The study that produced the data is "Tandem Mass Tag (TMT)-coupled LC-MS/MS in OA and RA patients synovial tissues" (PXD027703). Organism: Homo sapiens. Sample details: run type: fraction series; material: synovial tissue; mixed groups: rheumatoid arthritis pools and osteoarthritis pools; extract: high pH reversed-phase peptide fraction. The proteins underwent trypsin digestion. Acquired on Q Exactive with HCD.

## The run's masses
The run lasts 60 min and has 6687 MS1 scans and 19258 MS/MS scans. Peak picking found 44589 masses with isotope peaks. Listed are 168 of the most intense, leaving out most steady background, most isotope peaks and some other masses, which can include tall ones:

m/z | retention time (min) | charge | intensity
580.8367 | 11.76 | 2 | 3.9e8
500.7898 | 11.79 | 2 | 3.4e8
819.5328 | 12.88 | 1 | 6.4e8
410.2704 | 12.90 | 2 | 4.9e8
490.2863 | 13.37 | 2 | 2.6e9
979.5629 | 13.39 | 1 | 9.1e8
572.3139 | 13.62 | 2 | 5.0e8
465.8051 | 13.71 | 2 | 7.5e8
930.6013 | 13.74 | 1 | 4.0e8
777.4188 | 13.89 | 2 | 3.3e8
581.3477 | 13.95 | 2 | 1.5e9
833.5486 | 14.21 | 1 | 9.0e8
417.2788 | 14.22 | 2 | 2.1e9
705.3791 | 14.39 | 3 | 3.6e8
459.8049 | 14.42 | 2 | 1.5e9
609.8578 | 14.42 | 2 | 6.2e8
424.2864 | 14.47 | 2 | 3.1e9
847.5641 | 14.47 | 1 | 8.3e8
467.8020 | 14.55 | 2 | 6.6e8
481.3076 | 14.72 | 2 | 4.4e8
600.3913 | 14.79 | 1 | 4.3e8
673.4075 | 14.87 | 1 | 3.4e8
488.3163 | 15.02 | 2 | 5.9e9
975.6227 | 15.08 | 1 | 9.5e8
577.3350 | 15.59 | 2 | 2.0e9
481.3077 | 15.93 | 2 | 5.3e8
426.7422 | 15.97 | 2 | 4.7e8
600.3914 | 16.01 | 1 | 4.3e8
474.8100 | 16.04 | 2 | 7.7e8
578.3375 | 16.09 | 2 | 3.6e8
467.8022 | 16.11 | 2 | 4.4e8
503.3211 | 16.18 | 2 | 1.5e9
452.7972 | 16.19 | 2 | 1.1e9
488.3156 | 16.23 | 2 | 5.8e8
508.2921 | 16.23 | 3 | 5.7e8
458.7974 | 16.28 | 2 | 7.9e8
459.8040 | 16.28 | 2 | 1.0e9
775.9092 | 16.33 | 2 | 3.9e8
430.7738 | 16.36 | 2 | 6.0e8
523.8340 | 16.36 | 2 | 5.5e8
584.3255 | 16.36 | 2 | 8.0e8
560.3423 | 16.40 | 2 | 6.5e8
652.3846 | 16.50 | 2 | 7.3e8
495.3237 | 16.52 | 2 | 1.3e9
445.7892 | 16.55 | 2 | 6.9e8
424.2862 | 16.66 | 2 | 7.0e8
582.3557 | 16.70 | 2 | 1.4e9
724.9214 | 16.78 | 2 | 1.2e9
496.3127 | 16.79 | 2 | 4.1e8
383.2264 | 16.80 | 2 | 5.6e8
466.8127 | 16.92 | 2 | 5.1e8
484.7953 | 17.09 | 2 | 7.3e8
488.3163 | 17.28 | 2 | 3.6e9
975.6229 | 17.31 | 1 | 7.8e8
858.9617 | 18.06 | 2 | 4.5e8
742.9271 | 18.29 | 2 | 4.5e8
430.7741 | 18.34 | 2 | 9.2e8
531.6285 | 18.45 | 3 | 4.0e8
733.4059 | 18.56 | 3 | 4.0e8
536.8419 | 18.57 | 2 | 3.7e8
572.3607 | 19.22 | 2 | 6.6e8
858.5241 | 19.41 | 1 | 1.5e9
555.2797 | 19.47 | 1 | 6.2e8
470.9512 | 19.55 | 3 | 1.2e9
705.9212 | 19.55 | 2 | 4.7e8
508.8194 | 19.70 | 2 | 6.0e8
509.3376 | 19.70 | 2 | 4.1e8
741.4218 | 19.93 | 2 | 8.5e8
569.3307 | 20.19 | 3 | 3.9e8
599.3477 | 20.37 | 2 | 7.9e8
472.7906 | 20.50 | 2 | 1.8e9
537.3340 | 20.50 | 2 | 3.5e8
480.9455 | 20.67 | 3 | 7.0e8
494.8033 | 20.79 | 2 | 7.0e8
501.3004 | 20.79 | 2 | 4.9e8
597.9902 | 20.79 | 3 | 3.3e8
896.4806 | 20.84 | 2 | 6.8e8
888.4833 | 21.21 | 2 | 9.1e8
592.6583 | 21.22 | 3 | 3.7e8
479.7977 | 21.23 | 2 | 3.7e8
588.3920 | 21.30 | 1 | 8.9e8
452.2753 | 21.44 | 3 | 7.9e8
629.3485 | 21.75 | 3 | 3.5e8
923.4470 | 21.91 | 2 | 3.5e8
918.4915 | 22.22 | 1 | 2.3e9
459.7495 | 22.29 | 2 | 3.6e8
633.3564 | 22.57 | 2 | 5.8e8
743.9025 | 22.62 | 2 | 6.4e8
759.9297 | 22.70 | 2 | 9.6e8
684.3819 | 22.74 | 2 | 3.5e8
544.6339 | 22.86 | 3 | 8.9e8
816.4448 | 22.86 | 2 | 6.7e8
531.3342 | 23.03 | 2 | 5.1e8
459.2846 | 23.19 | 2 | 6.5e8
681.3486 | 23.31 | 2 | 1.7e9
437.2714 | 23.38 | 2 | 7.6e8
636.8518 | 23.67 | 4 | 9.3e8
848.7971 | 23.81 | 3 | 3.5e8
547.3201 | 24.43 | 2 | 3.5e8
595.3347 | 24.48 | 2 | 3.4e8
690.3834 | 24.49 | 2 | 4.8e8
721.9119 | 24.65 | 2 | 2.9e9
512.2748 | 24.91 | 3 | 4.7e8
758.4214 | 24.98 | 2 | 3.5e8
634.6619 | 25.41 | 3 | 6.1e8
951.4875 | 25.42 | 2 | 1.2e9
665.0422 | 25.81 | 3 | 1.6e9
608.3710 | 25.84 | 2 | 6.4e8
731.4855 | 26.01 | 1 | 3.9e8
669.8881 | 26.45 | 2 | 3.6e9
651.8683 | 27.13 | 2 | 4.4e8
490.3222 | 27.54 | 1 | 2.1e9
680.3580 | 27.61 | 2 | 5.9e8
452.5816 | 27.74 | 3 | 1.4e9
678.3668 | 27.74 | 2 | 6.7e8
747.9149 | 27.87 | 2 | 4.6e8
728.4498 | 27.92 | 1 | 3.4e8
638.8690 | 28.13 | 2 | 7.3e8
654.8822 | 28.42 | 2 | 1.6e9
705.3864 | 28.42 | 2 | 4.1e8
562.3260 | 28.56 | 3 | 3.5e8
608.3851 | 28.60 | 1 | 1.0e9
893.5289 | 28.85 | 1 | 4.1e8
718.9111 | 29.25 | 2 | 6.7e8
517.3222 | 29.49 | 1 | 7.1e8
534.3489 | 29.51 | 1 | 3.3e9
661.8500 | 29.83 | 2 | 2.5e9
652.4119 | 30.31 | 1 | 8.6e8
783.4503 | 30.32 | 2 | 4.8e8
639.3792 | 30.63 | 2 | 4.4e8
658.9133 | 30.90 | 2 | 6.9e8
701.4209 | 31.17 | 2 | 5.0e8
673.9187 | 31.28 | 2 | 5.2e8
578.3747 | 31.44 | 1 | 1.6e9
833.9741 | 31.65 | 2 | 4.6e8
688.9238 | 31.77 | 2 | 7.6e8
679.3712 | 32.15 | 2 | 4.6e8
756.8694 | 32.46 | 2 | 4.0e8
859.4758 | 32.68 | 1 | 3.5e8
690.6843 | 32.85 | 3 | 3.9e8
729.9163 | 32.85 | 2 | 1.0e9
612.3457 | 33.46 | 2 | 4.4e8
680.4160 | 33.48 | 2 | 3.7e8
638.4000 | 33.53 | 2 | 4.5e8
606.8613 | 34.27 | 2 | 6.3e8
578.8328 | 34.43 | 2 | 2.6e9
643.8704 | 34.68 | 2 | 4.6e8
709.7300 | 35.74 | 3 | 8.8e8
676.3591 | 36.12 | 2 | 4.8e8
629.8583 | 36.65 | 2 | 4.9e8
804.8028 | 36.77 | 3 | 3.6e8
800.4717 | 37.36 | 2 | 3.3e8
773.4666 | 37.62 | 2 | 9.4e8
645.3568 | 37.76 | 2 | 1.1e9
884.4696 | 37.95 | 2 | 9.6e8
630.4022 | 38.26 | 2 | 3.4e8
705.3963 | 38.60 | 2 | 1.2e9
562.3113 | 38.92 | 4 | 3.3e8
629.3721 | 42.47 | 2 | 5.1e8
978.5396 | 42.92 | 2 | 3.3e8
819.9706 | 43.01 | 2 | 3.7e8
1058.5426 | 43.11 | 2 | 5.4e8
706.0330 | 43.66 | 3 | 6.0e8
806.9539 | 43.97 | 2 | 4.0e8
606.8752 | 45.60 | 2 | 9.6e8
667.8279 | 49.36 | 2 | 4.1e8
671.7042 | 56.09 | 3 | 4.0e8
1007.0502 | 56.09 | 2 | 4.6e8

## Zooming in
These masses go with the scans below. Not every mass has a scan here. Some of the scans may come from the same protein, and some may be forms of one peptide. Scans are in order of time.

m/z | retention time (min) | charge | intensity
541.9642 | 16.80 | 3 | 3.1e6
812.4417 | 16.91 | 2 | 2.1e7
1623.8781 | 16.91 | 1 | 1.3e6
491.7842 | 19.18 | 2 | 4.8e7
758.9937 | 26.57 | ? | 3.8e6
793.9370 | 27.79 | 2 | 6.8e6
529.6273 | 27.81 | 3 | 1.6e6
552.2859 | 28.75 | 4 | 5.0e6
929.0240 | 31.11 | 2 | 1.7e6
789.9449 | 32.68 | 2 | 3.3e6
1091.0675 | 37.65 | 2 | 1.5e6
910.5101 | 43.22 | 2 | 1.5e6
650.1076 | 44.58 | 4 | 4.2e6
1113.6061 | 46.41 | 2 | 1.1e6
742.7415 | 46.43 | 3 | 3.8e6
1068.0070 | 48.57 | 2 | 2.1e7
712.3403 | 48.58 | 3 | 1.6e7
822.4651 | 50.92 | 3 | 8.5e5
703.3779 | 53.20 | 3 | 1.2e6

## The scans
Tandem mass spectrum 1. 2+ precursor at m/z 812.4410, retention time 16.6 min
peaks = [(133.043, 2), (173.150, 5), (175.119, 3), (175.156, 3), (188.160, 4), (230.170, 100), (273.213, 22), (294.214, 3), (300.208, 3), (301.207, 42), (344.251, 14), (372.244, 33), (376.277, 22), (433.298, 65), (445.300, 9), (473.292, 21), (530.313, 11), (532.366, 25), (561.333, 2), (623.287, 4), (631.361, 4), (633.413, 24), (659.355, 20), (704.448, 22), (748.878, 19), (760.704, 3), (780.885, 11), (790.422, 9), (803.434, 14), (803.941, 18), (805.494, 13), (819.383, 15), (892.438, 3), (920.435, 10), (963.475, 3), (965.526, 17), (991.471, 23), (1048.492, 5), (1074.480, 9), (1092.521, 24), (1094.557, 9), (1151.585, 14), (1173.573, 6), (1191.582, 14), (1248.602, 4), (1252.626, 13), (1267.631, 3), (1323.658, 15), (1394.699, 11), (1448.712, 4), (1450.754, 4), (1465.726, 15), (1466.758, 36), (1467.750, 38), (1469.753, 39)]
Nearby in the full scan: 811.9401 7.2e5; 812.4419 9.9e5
ID: [TMT6plex]-AATGEC[Carbamidomethyl]TATVGK[TMT6plex] (99%)
Protein: Kininogen-1 (KNG1, P01042)
Fragment matches:
imm C(cam)	133.043
tag ion	230.170
a1	273.213
b1	301.207
a2	344.251
b2	372.244
y1	376.277
y2	433.298
a3	445.300
b3	473.292
b4	530.313
y3	532.366
a5	631.361
y4	633.413
b5	659.355
y5	704.448
precursor-H2O 2+	803.434
precursor-NH3 2+	803.941
y6	805.494
b6	819.383
a7	892.438
b7	920.435
a8	963.475
y7	965.526
b8	991.471
b9	1092.521
y8	1094.557
y9	1151.585
b10-H2O	1173.573
b10	1191.582
b11	1248.602
y10	1252.626
y11	1323.658

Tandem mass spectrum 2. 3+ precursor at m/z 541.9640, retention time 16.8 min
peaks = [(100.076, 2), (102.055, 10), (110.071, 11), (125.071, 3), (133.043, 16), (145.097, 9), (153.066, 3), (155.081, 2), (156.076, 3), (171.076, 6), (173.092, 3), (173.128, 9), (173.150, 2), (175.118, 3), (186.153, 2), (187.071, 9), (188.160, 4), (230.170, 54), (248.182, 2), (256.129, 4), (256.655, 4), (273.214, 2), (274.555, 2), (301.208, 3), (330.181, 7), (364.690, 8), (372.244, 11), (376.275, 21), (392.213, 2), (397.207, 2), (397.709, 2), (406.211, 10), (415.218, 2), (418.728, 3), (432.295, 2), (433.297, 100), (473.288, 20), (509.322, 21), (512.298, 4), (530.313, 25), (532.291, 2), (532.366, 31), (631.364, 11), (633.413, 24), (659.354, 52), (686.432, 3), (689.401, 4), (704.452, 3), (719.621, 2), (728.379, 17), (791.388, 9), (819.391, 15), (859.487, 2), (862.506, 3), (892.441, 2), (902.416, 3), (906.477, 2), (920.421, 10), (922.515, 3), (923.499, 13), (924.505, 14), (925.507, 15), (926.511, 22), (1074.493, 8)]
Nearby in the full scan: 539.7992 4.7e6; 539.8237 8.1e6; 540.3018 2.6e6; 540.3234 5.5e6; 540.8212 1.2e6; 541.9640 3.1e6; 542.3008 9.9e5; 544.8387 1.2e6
The same neutral mass as scan 1, at another charge and at about the same time. Recurring here: scan 1's b4, b5, b6, y1, y2, y3, y4 and y5.
ID: [TMT6plex]-AATGEC[Carbamidomethyl]TATVGK[TMT6plex] (99%)
Protein: Kininogen-1 (KNG1, P01042)
Fragment matches:
imm E	102.055
imm C(cam)	133.043
int. AT-CO	145.097
int. AT-H2O	155.081
int. AT	173.092
int. GE	187.071
tag ion	230.170
a1	273.214
b1	301.208
b2	372.244
y1	376.275
y2	433.297
b3	473.288
b4-H2O	512.298
b4	530.313
y3	532.366
a5	631.364
y4	633.413
b5	659.354
y5-H2O	686.432
y5	704.452
a6	791.388
b6	819.391
b7-H2O	902.416

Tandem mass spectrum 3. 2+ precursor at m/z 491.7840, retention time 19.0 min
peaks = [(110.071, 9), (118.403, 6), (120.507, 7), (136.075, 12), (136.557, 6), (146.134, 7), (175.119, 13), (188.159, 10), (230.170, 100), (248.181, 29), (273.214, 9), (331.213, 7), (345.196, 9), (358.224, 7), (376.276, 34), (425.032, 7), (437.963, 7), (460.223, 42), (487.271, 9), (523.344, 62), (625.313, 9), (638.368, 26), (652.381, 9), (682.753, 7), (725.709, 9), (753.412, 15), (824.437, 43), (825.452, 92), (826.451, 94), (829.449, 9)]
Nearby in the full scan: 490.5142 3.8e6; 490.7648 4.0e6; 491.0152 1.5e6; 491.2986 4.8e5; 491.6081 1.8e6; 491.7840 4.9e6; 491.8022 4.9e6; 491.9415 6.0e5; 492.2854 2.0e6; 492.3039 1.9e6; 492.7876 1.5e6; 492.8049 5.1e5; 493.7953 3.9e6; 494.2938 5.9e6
ID: no reliable match

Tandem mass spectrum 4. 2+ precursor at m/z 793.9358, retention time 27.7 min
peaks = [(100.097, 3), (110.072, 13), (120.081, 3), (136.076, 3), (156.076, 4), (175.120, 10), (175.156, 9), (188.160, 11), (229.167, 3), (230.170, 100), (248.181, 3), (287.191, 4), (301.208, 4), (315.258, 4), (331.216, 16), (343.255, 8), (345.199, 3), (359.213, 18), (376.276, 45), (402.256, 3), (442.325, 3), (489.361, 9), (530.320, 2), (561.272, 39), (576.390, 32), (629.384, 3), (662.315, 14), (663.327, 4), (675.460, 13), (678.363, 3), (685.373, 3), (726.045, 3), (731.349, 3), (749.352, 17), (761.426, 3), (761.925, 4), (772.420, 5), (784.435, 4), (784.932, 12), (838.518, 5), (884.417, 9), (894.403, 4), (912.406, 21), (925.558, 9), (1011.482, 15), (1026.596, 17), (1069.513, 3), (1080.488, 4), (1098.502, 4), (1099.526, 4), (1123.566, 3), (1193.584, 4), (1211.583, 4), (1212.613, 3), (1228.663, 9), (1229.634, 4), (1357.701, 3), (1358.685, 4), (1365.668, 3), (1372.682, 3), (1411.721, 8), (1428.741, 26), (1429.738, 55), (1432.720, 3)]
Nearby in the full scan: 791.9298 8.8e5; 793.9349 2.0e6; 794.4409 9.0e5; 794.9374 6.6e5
ID: [TMT6plex]-ESDTSYVSLK[TMT6plex] (99%)
Protein: C-reactive protein (CRP, P02741)
Fragment matches:
imm Y	136.076
tag ion	230.170
a1	331.216
b1	359.213
y1	376.276
y2	489.361
b3	561.272
y3	576.390
b4	662.315
y4	675.460
b5-H2O	731.349
b5	749.352
precursor-H2O 2+	784.932
y5	838.518
a6	884.417
b6-H2O	894.403
b6	912.406
y6	925.558
b7	1011.482
y7	1026.596
b8-H2O	1080.488
b8	1098.502
b9-H2O	1193.584
b9	1211.583
y9	1228.663

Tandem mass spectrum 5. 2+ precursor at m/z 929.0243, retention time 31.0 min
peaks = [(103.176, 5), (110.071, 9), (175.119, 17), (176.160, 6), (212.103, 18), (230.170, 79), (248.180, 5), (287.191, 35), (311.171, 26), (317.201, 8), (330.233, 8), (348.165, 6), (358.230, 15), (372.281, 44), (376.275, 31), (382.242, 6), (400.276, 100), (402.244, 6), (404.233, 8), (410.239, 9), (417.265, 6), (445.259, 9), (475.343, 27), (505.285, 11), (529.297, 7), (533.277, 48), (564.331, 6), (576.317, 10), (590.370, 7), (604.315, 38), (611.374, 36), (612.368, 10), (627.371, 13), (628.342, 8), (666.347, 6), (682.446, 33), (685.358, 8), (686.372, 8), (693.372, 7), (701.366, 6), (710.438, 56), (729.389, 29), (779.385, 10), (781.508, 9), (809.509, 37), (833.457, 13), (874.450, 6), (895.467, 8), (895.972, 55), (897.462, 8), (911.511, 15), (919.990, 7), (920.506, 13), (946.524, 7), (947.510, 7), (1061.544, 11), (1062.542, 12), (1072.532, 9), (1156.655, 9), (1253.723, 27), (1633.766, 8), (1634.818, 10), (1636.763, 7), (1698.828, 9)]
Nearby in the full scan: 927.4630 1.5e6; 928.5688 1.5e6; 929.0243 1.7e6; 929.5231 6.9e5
ID: [TMT6plex]-SSEAPPLINEDVK[TMT6plex] (99%)
Protein: Dolichyl-diphosphooligosaccharide--protein glycosyltransferase subunit 1 (RPN1, P04843)
Fragment matches:
tag ion	230.170
b1	317.201
y1	376.275
b2	404.233
y2	475.343
a3	505.285
b3	533.277
a4	576.317
y3	590.370
b4	604.315
y9 2+	627.371
b5	701.366
y5	833.457
b7	911.511
precursor-NH3 2+	920.506
y9	1253.723

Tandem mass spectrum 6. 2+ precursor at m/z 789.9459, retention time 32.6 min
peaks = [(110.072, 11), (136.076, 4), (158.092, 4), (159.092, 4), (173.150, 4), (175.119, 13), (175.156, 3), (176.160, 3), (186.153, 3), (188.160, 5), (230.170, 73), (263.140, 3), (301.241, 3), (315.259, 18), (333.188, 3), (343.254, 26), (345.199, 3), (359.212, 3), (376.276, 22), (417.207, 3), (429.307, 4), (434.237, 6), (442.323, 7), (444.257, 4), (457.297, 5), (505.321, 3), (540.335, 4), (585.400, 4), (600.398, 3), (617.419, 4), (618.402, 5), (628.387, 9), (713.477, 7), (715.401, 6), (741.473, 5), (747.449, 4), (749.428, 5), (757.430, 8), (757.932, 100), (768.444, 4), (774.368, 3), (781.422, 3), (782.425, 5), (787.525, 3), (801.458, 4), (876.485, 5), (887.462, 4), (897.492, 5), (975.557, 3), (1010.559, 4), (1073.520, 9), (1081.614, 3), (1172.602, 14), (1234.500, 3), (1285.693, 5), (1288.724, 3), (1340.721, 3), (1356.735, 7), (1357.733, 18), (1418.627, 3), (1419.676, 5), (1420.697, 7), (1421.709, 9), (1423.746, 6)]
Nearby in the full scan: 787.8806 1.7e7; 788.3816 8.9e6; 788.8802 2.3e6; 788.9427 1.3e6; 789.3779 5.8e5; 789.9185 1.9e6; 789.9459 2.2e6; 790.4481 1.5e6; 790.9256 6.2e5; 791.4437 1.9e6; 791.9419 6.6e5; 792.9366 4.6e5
ID: [TMT6plex]-INM[Oxidation]VEELEK[TMT6plex] (99%)
Protein: Lysine--tRNA ligase (KARS1, Q15046)
Fragment matches:
tag ion	230.170
a1	315.259
b1	343.254
y1	376.276
a2	429.307
b2	457.297
y2	505.321
b3-CH4SO	540.335
y3	618.402
y4	747.449
b5-CH4SO	768.444
y5	876.485
b6-CH4SO	897.492
y6	975.557

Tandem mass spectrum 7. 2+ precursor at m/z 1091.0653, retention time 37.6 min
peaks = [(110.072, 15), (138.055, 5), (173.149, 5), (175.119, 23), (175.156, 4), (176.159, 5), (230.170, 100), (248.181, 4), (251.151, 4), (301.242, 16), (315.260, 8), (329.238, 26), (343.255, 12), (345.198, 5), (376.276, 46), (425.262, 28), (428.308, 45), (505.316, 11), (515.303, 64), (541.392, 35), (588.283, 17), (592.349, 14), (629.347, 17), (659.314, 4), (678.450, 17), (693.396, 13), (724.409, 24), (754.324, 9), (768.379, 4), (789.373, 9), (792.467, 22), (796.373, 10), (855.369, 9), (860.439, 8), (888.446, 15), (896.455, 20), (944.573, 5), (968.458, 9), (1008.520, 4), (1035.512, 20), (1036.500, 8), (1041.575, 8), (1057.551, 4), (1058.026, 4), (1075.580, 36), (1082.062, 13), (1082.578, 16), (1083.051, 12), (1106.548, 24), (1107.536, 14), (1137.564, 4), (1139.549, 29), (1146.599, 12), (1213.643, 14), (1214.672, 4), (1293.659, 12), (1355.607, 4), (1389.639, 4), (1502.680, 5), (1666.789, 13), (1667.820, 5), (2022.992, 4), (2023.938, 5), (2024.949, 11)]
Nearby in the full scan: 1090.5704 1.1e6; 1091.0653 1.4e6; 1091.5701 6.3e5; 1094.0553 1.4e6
ID: [TMT6plex]-LGN[Deamidated]NC[Carbamidomethyl]VFAPADVTSEK[TMT6plex] (95%)
Protein: 3-hydroxyacyl-CoA dehydrogenase type-2 (HSD17B10, Q99714)
Fragment matches:
tag ion	230.170
a1	315.260
b1	343.255
y1	376.276
y2	505.316
b3	515.303
y3	592.349
b4	629.347
y4	693.396
y12-NH3 2+	768.379
b5	789.373
y5	792.467
b6	888.446
b7	1035.512
y8	1075.580
precursor-H2O 2+	1082.062
b8	1106.548

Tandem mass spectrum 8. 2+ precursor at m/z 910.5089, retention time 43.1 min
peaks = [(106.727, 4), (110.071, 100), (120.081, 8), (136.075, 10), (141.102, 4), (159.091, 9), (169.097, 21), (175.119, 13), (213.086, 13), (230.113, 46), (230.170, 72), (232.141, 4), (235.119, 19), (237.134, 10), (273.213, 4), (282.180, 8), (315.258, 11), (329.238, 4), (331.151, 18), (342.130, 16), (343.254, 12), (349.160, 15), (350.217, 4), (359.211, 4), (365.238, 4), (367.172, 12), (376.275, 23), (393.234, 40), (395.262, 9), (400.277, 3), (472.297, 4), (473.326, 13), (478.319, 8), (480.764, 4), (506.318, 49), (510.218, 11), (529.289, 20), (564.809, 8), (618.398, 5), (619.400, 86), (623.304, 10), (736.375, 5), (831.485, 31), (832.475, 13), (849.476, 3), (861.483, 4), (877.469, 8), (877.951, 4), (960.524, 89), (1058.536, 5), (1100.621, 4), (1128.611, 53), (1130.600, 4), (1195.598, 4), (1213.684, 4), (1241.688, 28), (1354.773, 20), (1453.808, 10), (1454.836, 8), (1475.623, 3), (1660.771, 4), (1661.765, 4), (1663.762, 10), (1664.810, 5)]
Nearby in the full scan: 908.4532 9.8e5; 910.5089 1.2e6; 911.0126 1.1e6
ID: [TMT6plex]-YILPDEPAIIVHPN (99%)
Protein: Cell division cycle and apoptosis regulator protein 1 (CCAR1, Q8IX12)
Fragment matches:
imm H	110.071
imm Y	136.075
int. PA-CO	141.102
int. PA	169.097
y2-NH3	213.086
y2	230.113
tag ion	230.170
int. HP	235.119
int. VH	237.134
int. PAI	282.180
int. PDE	342.130
y3-H2O	349.160
int. IVH	350.217
a1	365.238
y3	367.172
b1	393.234
int. PAII	395.262
a2	478.319
b2	506.318
int. PDEPA	510.218
b3	619.400
int. PDEPAI	623.304
b5	831.485
b6	960.524
a8	1100.621
b8	1128.611
b9	1241.688
b10	1354.773

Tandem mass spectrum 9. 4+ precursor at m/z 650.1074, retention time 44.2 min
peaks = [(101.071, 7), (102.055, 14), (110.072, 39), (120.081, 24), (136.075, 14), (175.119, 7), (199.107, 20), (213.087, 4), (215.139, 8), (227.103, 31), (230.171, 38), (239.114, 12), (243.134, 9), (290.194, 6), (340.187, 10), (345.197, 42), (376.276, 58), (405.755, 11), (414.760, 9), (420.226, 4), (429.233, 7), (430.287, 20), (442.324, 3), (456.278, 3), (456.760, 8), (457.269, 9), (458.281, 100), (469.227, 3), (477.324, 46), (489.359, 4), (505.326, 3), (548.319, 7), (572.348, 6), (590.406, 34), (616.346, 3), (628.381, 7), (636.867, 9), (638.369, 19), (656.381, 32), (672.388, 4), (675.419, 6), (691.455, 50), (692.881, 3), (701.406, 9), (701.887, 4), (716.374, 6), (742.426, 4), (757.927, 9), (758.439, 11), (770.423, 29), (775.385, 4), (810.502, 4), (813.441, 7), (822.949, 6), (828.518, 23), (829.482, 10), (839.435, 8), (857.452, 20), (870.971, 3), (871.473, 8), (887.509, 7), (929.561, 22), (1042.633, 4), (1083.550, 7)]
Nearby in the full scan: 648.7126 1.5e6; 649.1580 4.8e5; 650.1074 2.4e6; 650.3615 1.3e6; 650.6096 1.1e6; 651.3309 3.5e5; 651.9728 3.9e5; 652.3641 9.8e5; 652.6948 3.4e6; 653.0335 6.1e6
ID: [TMT6plex]-DIPTNSPELEETLTHTITK[TMT6plex] (99%)
Protein: Kininogen-1 (KNG1, P01042)
Fragment matches:
imm E	102.055
imm H	110.072
int. PT	199.107
int. TL	215.139
int. PE	227.103
tag ion	230.171
int. TH	239.114
int. EL	243.134
int. PEL	340.187
b1	345.197
y1	376.276
y5-H2O 2+	405.755
y5 2+	414.760
a2	430.287
y6-H2O 2+	456.278
b2	458.281
int. PELE	469.227
y2	477.324
y8 2+	572.348
y3	590.406
y9 2+	636.867
b4-H2O	638.369
b4	656.381
y4	691.455
y10-NH3 2+	692.881
a5	742.426
y11 2+	757.927
b5	770.423
y5-H2O	810.502
y5	828.518
b6	857.452
y6	929.561
b8	1083.550

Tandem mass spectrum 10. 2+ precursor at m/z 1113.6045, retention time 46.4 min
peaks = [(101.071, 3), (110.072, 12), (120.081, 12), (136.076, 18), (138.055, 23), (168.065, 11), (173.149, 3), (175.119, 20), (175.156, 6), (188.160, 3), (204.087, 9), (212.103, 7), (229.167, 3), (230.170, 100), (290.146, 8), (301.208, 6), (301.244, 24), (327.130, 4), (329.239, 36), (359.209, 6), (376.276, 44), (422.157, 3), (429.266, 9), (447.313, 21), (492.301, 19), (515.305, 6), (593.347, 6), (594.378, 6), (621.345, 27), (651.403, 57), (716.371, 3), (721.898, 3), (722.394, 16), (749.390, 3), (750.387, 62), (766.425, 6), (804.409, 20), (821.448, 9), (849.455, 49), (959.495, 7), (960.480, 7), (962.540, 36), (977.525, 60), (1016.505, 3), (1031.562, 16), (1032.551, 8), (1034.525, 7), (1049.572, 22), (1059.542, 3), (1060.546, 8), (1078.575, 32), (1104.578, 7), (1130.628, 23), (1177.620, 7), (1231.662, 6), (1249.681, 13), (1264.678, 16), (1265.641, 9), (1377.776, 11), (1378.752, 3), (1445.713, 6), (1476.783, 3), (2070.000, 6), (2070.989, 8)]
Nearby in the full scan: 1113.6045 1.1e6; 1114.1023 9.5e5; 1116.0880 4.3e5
ID: [TMT6plex]-VYEEVLSVTPNDGFAK[TMT6plex] (99%)
Protein: Aspartyl/asparaginyl beta-hydroxylase (ASPH, Q12797)
Fragment matches:
imm F	120.081
imm Y	136.076
int. PN	212.103
tag ion	230.170
a1	301.244
int. PND	327.130
b1	329.239
y1	376.276
int. YEE	422.157
y2	447.313
b2	492.301
a3	593.347
y3	594.378
b3	621.345
y4	651.403
a4	722.394
b4	750.387
y5	766.425
b5	849.455
b6	962.540
y7	977.525
b7-H2O	1031.562
b7	1049.572
y8	1078.575
b8-H2O	1130.628
b9	1249.681
y10	1264.678

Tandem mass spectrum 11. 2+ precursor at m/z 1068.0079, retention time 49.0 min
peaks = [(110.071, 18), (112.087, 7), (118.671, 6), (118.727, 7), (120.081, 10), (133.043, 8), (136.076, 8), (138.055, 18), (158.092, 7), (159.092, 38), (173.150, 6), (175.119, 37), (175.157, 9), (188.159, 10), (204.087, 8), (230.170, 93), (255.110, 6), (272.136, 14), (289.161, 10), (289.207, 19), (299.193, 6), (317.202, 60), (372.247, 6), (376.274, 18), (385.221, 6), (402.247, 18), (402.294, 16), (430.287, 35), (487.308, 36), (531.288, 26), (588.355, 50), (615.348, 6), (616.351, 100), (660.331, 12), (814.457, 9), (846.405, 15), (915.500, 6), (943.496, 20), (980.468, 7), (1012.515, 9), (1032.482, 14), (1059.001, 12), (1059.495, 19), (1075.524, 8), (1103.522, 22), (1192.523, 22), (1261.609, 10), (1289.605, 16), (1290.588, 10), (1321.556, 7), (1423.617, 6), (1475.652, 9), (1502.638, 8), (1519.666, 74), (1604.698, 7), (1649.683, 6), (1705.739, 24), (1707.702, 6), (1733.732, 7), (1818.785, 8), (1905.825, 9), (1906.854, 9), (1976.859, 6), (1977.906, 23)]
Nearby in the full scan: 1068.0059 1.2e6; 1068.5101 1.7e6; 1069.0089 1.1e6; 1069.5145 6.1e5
ID: [TMT6plex]-SLGEPTEC[Carbamidomethyl]WWEEINR (99%)
Protein: Dermatopontin (DPT, Q07507)
Fragment matches:
imm R-NH3	112.087
imm C(cam)	133.043
y1-NH3	158.092
imm W	159.092
y1	175.119
tag ion	230.170
y2-NH3	272.136
y2	289.161
a1	289.207
b1	317.202
y3-NH3	385.221
y3	402.247
a2	402.294
b2	430.287
b3	487.308
y4	531.288
a4	588.355
b4	616.351
y5	660.331
b6	814.457
y6	846.405
a7	915.500
b7	943.496
y7	1032.482
precursor-H2O 2+	1059.001
precursor-NH3 2+	1059.495
a8	1075.524
b8	1103.522
y8	1192.523
a9	1261.609
b9	1289.605
y9	1321.556
y11-NH3	1502.638
y11	1519.666
y13	1705.739

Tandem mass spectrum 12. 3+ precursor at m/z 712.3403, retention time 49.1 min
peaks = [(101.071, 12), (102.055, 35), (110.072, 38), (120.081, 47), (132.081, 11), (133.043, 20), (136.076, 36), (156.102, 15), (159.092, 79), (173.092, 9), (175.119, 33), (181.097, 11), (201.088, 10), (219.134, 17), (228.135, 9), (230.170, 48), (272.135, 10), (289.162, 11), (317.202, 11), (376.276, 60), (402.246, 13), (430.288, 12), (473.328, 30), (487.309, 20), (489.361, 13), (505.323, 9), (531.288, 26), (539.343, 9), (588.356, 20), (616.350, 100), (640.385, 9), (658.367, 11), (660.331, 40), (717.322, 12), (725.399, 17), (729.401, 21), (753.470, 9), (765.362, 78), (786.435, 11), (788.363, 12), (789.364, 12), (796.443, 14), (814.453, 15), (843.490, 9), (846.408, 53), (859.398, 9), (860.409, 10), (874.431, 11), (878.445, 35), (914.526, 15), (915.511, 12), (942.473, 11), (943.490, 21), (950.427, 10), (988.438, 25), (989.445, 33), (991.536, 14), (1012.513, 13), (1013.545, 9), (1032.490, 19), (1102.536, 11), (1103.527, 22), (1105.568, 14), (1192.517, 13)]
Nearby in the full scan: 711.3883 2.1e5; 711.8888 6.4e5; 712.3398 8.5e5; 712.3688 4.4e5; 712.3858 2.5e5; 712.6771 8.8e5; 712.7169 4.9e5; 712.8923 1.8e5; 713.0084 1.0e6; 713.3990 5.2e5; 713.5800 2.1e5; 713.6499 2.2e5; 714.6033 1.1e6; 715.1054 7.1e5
The same neutral mass as scan 11, in a different charge state and at about the same time. Recurring here: scan 11's y1, y2, y3, y4, y5, y6, y7 and y8.
ID: [TMT6plex]-SLGEPTEC[Carbamidomethyl]WWEEINR (99%)
Protein: Dermatopontin (DPT, Q07507)
Fragment matches:
imm E	102.055
imm C(cam)	133.043
imm W	159.092
y1	175.119
tag ion	230.170
y2-NH3	272.135
y2	289.162
b1	317.202
y3	402.246
b2	430.288
b3	487.309
y4	531.288
a4	588.356
b4	616.350
y5	660.331
b6-H2O	796.443
b6	814.453
y6	846.408
b7	943.490
y7	1032.490
b8	1103.527
y8	1192.517

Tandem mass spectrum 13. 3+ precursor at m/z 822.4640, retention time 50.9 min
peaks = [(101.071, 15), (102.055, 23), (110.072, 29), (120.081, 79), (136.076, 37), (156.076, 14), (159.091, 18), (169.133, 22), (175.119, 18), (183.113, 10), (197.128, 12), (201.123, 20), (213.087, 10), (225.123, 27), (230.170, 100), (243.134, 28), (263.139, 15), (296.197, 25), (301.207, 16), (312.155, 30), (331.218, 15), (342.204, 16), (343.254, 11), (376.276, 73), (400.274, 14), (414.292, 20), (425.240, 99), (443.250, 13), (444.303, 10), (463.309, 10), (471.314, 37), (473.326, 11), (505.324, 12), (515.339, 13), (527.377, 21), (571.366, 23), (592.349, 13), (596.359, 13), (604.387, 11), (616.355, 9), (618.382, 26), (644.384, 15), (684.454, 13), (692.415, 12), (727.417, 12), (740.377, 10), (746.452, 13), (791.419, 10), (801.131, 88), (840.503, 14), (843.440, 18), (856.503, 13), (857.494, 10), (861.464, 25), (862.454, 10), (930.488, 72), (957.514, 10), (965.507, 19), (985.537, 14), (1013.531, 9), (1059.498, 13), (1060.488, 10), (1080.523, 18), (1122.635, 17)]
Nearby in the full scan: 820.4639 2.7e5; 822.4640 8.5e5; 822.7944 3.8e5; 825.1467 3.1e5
ID: [TMT6plex]-TLAEM[Oxidation]LLQEAEEEK[TMT6plex]K[TMT6plex] (90%)
Protein: Olfactomedin-like protein 1 (OLFML1, Q6UWY5)
Fragment matches:
imm Q	101.071
imm E	102.055
tag ion	230.170
b1	331.218
y1	376.276
b2	444.303
b3	515.339
y6 2+	596.359
b4	644.384
b5-CH4SO	727.417
b5	791.419
precursor-CH4SO 3+	801.131
b6-CH4SO	840.503

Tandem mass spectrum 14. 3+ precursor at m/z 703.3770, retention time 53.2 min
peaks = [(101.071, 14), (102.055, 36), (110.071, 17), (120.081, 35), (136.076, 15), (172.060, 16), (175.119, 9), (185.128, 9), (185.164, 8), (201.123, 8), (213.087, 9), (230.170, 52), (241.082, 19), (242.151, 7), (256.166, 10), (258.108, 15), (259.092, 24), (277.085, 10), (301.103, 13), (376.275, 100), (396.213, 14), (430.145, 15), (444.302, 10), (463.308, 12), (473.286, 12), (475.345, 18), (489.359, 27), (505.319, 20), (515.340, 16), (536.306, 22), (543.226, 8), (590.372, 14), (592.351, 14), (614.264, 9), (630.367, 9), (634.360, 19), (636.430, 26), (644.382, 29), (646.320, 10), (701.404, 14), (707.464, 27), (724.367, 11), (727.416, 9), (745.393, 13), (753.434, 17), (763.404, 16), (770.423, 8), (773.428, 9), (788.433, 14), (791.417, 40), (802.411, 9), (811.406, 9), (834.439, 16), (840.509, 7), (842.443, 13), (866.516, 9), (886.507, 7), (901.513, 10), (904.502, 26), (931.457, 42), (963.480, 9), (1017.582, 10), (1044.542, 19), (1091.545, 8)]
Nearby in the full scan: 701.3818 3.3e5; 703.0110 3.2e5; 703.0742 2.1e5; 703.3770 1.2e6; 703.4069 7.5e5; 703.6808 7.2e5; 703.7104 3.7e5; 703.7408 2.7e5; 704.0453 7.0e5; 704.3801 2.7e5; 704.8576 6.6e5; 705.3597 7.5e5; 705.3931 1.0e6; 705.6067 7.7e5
Relative to scan 13, this peptide measures about 357.26 Da lighter. The peaks in common include scan 13's b2, b3, b4, b5 and y1.
ID: [TMT6plex]-TLAEM[Oxidation]LLQEAEEEK[TMT6plex] (99%)
Protein: Olfactomedin-like protein 1 (OLFML1, Q6UWY5)
Fragment matches:
imm Q	101.071
imm E	102.055
tag ion	230.170
y1	376.275
b2	444.302
y2	505.319
b3	515.340
y3	634.360
b4	644.382
y10-NH3 2+	724.367
b5-CH4SO	727.416
y4-H2O	745.393
y4	763.404
b5	791.417
y5	834.439
b6	904.502
y6	963.480
b7	1017.582
y7	1091.545
Likely also present: [TMT6plex]-ETAVDGELVVLYDVK[TMT6plex] [z=3] - y2 475.345, y3 590.372, b4 630.367, y4 753.434, b6 802.411, y5 866.516, b7 931.457, b8 1044.542

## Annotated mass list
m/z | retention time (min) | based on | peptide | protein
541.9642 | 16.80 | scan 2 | [TMT6plex]-AATGEC[Carbamidomethyl]TATVGK[TMT6plex] | KNG1
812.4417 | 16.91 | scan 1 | [TMT6plex]-AATGEC[Carbamidomethyl]TATVGK[TMT6plex] | KNG1
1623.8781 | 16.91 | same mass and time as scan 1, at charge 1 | [TMT6plex]-AATGEC[Carbamidomethyl]TATVGK[TMT6plex] | KNG1
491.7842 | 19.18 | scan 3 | unknown | -
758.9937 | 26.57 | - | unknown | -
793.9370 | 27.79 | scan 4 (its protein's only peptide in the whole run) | [TMT6plex]-ESDTSYVSLK[TMT6plex] | CRP (rests on one peptide)
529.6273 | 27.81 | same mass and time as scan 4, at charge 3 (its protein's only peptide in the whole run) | [TMT6plex]-ESDTSYVSLK[TMT6plex] | CRP (rests on one peptide)
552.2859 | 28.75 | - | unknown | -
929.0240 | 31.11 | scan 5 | [TMT6plex]-SSEAPPLINEDVK[TMT6plex] | RPN1
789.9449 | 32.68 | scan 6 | [TMT6plex]-INM[Oxidation]VEELEK[TMT6plex] | KARS1
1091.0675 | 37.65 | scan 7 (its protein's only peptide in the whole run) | [TMT6plex]-LGN[Deamidated]NC[Carbamidomethyl]VFAPADVTSEK[TMT6plex] | HSD17B10 (rests on one peptide)
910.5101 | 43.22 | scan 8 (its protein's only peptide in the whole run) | [TMT6plex]-YILPDEPAIIVHPN | CCAR1 (rests on one peptide)
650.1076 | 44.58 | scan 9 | [TMT6plex]-DIPTNSPELEETLTHTITK[TMT6plex] | KNG1
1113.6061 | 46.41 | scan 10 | [TMT6plex]-VYEEVLSVTPNDGFAK[TMT6plex] | ASPH
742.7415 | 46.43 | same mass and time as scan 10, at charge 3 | [TMT6plex]-VYEEVLSVTPNDGFAK[TMT6plex] | ASPH
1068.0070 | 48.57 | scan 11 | [TMT6plex]-SLGEPTEC[Carbamidomethyl]WWEEINR | DPT
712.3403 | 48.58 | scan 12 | [TMT6plex]-SLGEPTEC[Carbamidomethyl]WWEEINR | DPT
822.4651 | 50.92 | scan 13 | [TMT6plex]-TLAEM[Oxidation]LLQEAEEEK[TMT6plex]K[TMT6plex] | OLFML1
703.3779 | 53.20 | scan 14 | [TMT6plex]-TLAEM[Oxidation]LLQEAEEEK[TMT6plex] | OLFML1

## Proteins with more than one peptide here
- Scans 1, 2 and 9: 2 peptides of Kininogen-1 (KNG1, P01042). These scans cover residues 102-113 and 270-288 of its 644 residues.
- Scans 13 and 14: 2 peptides of Olfactomedin-like protein 1 (OLFML1, Q6UWY5). These scans cover residues 118-132 of its 402 residues.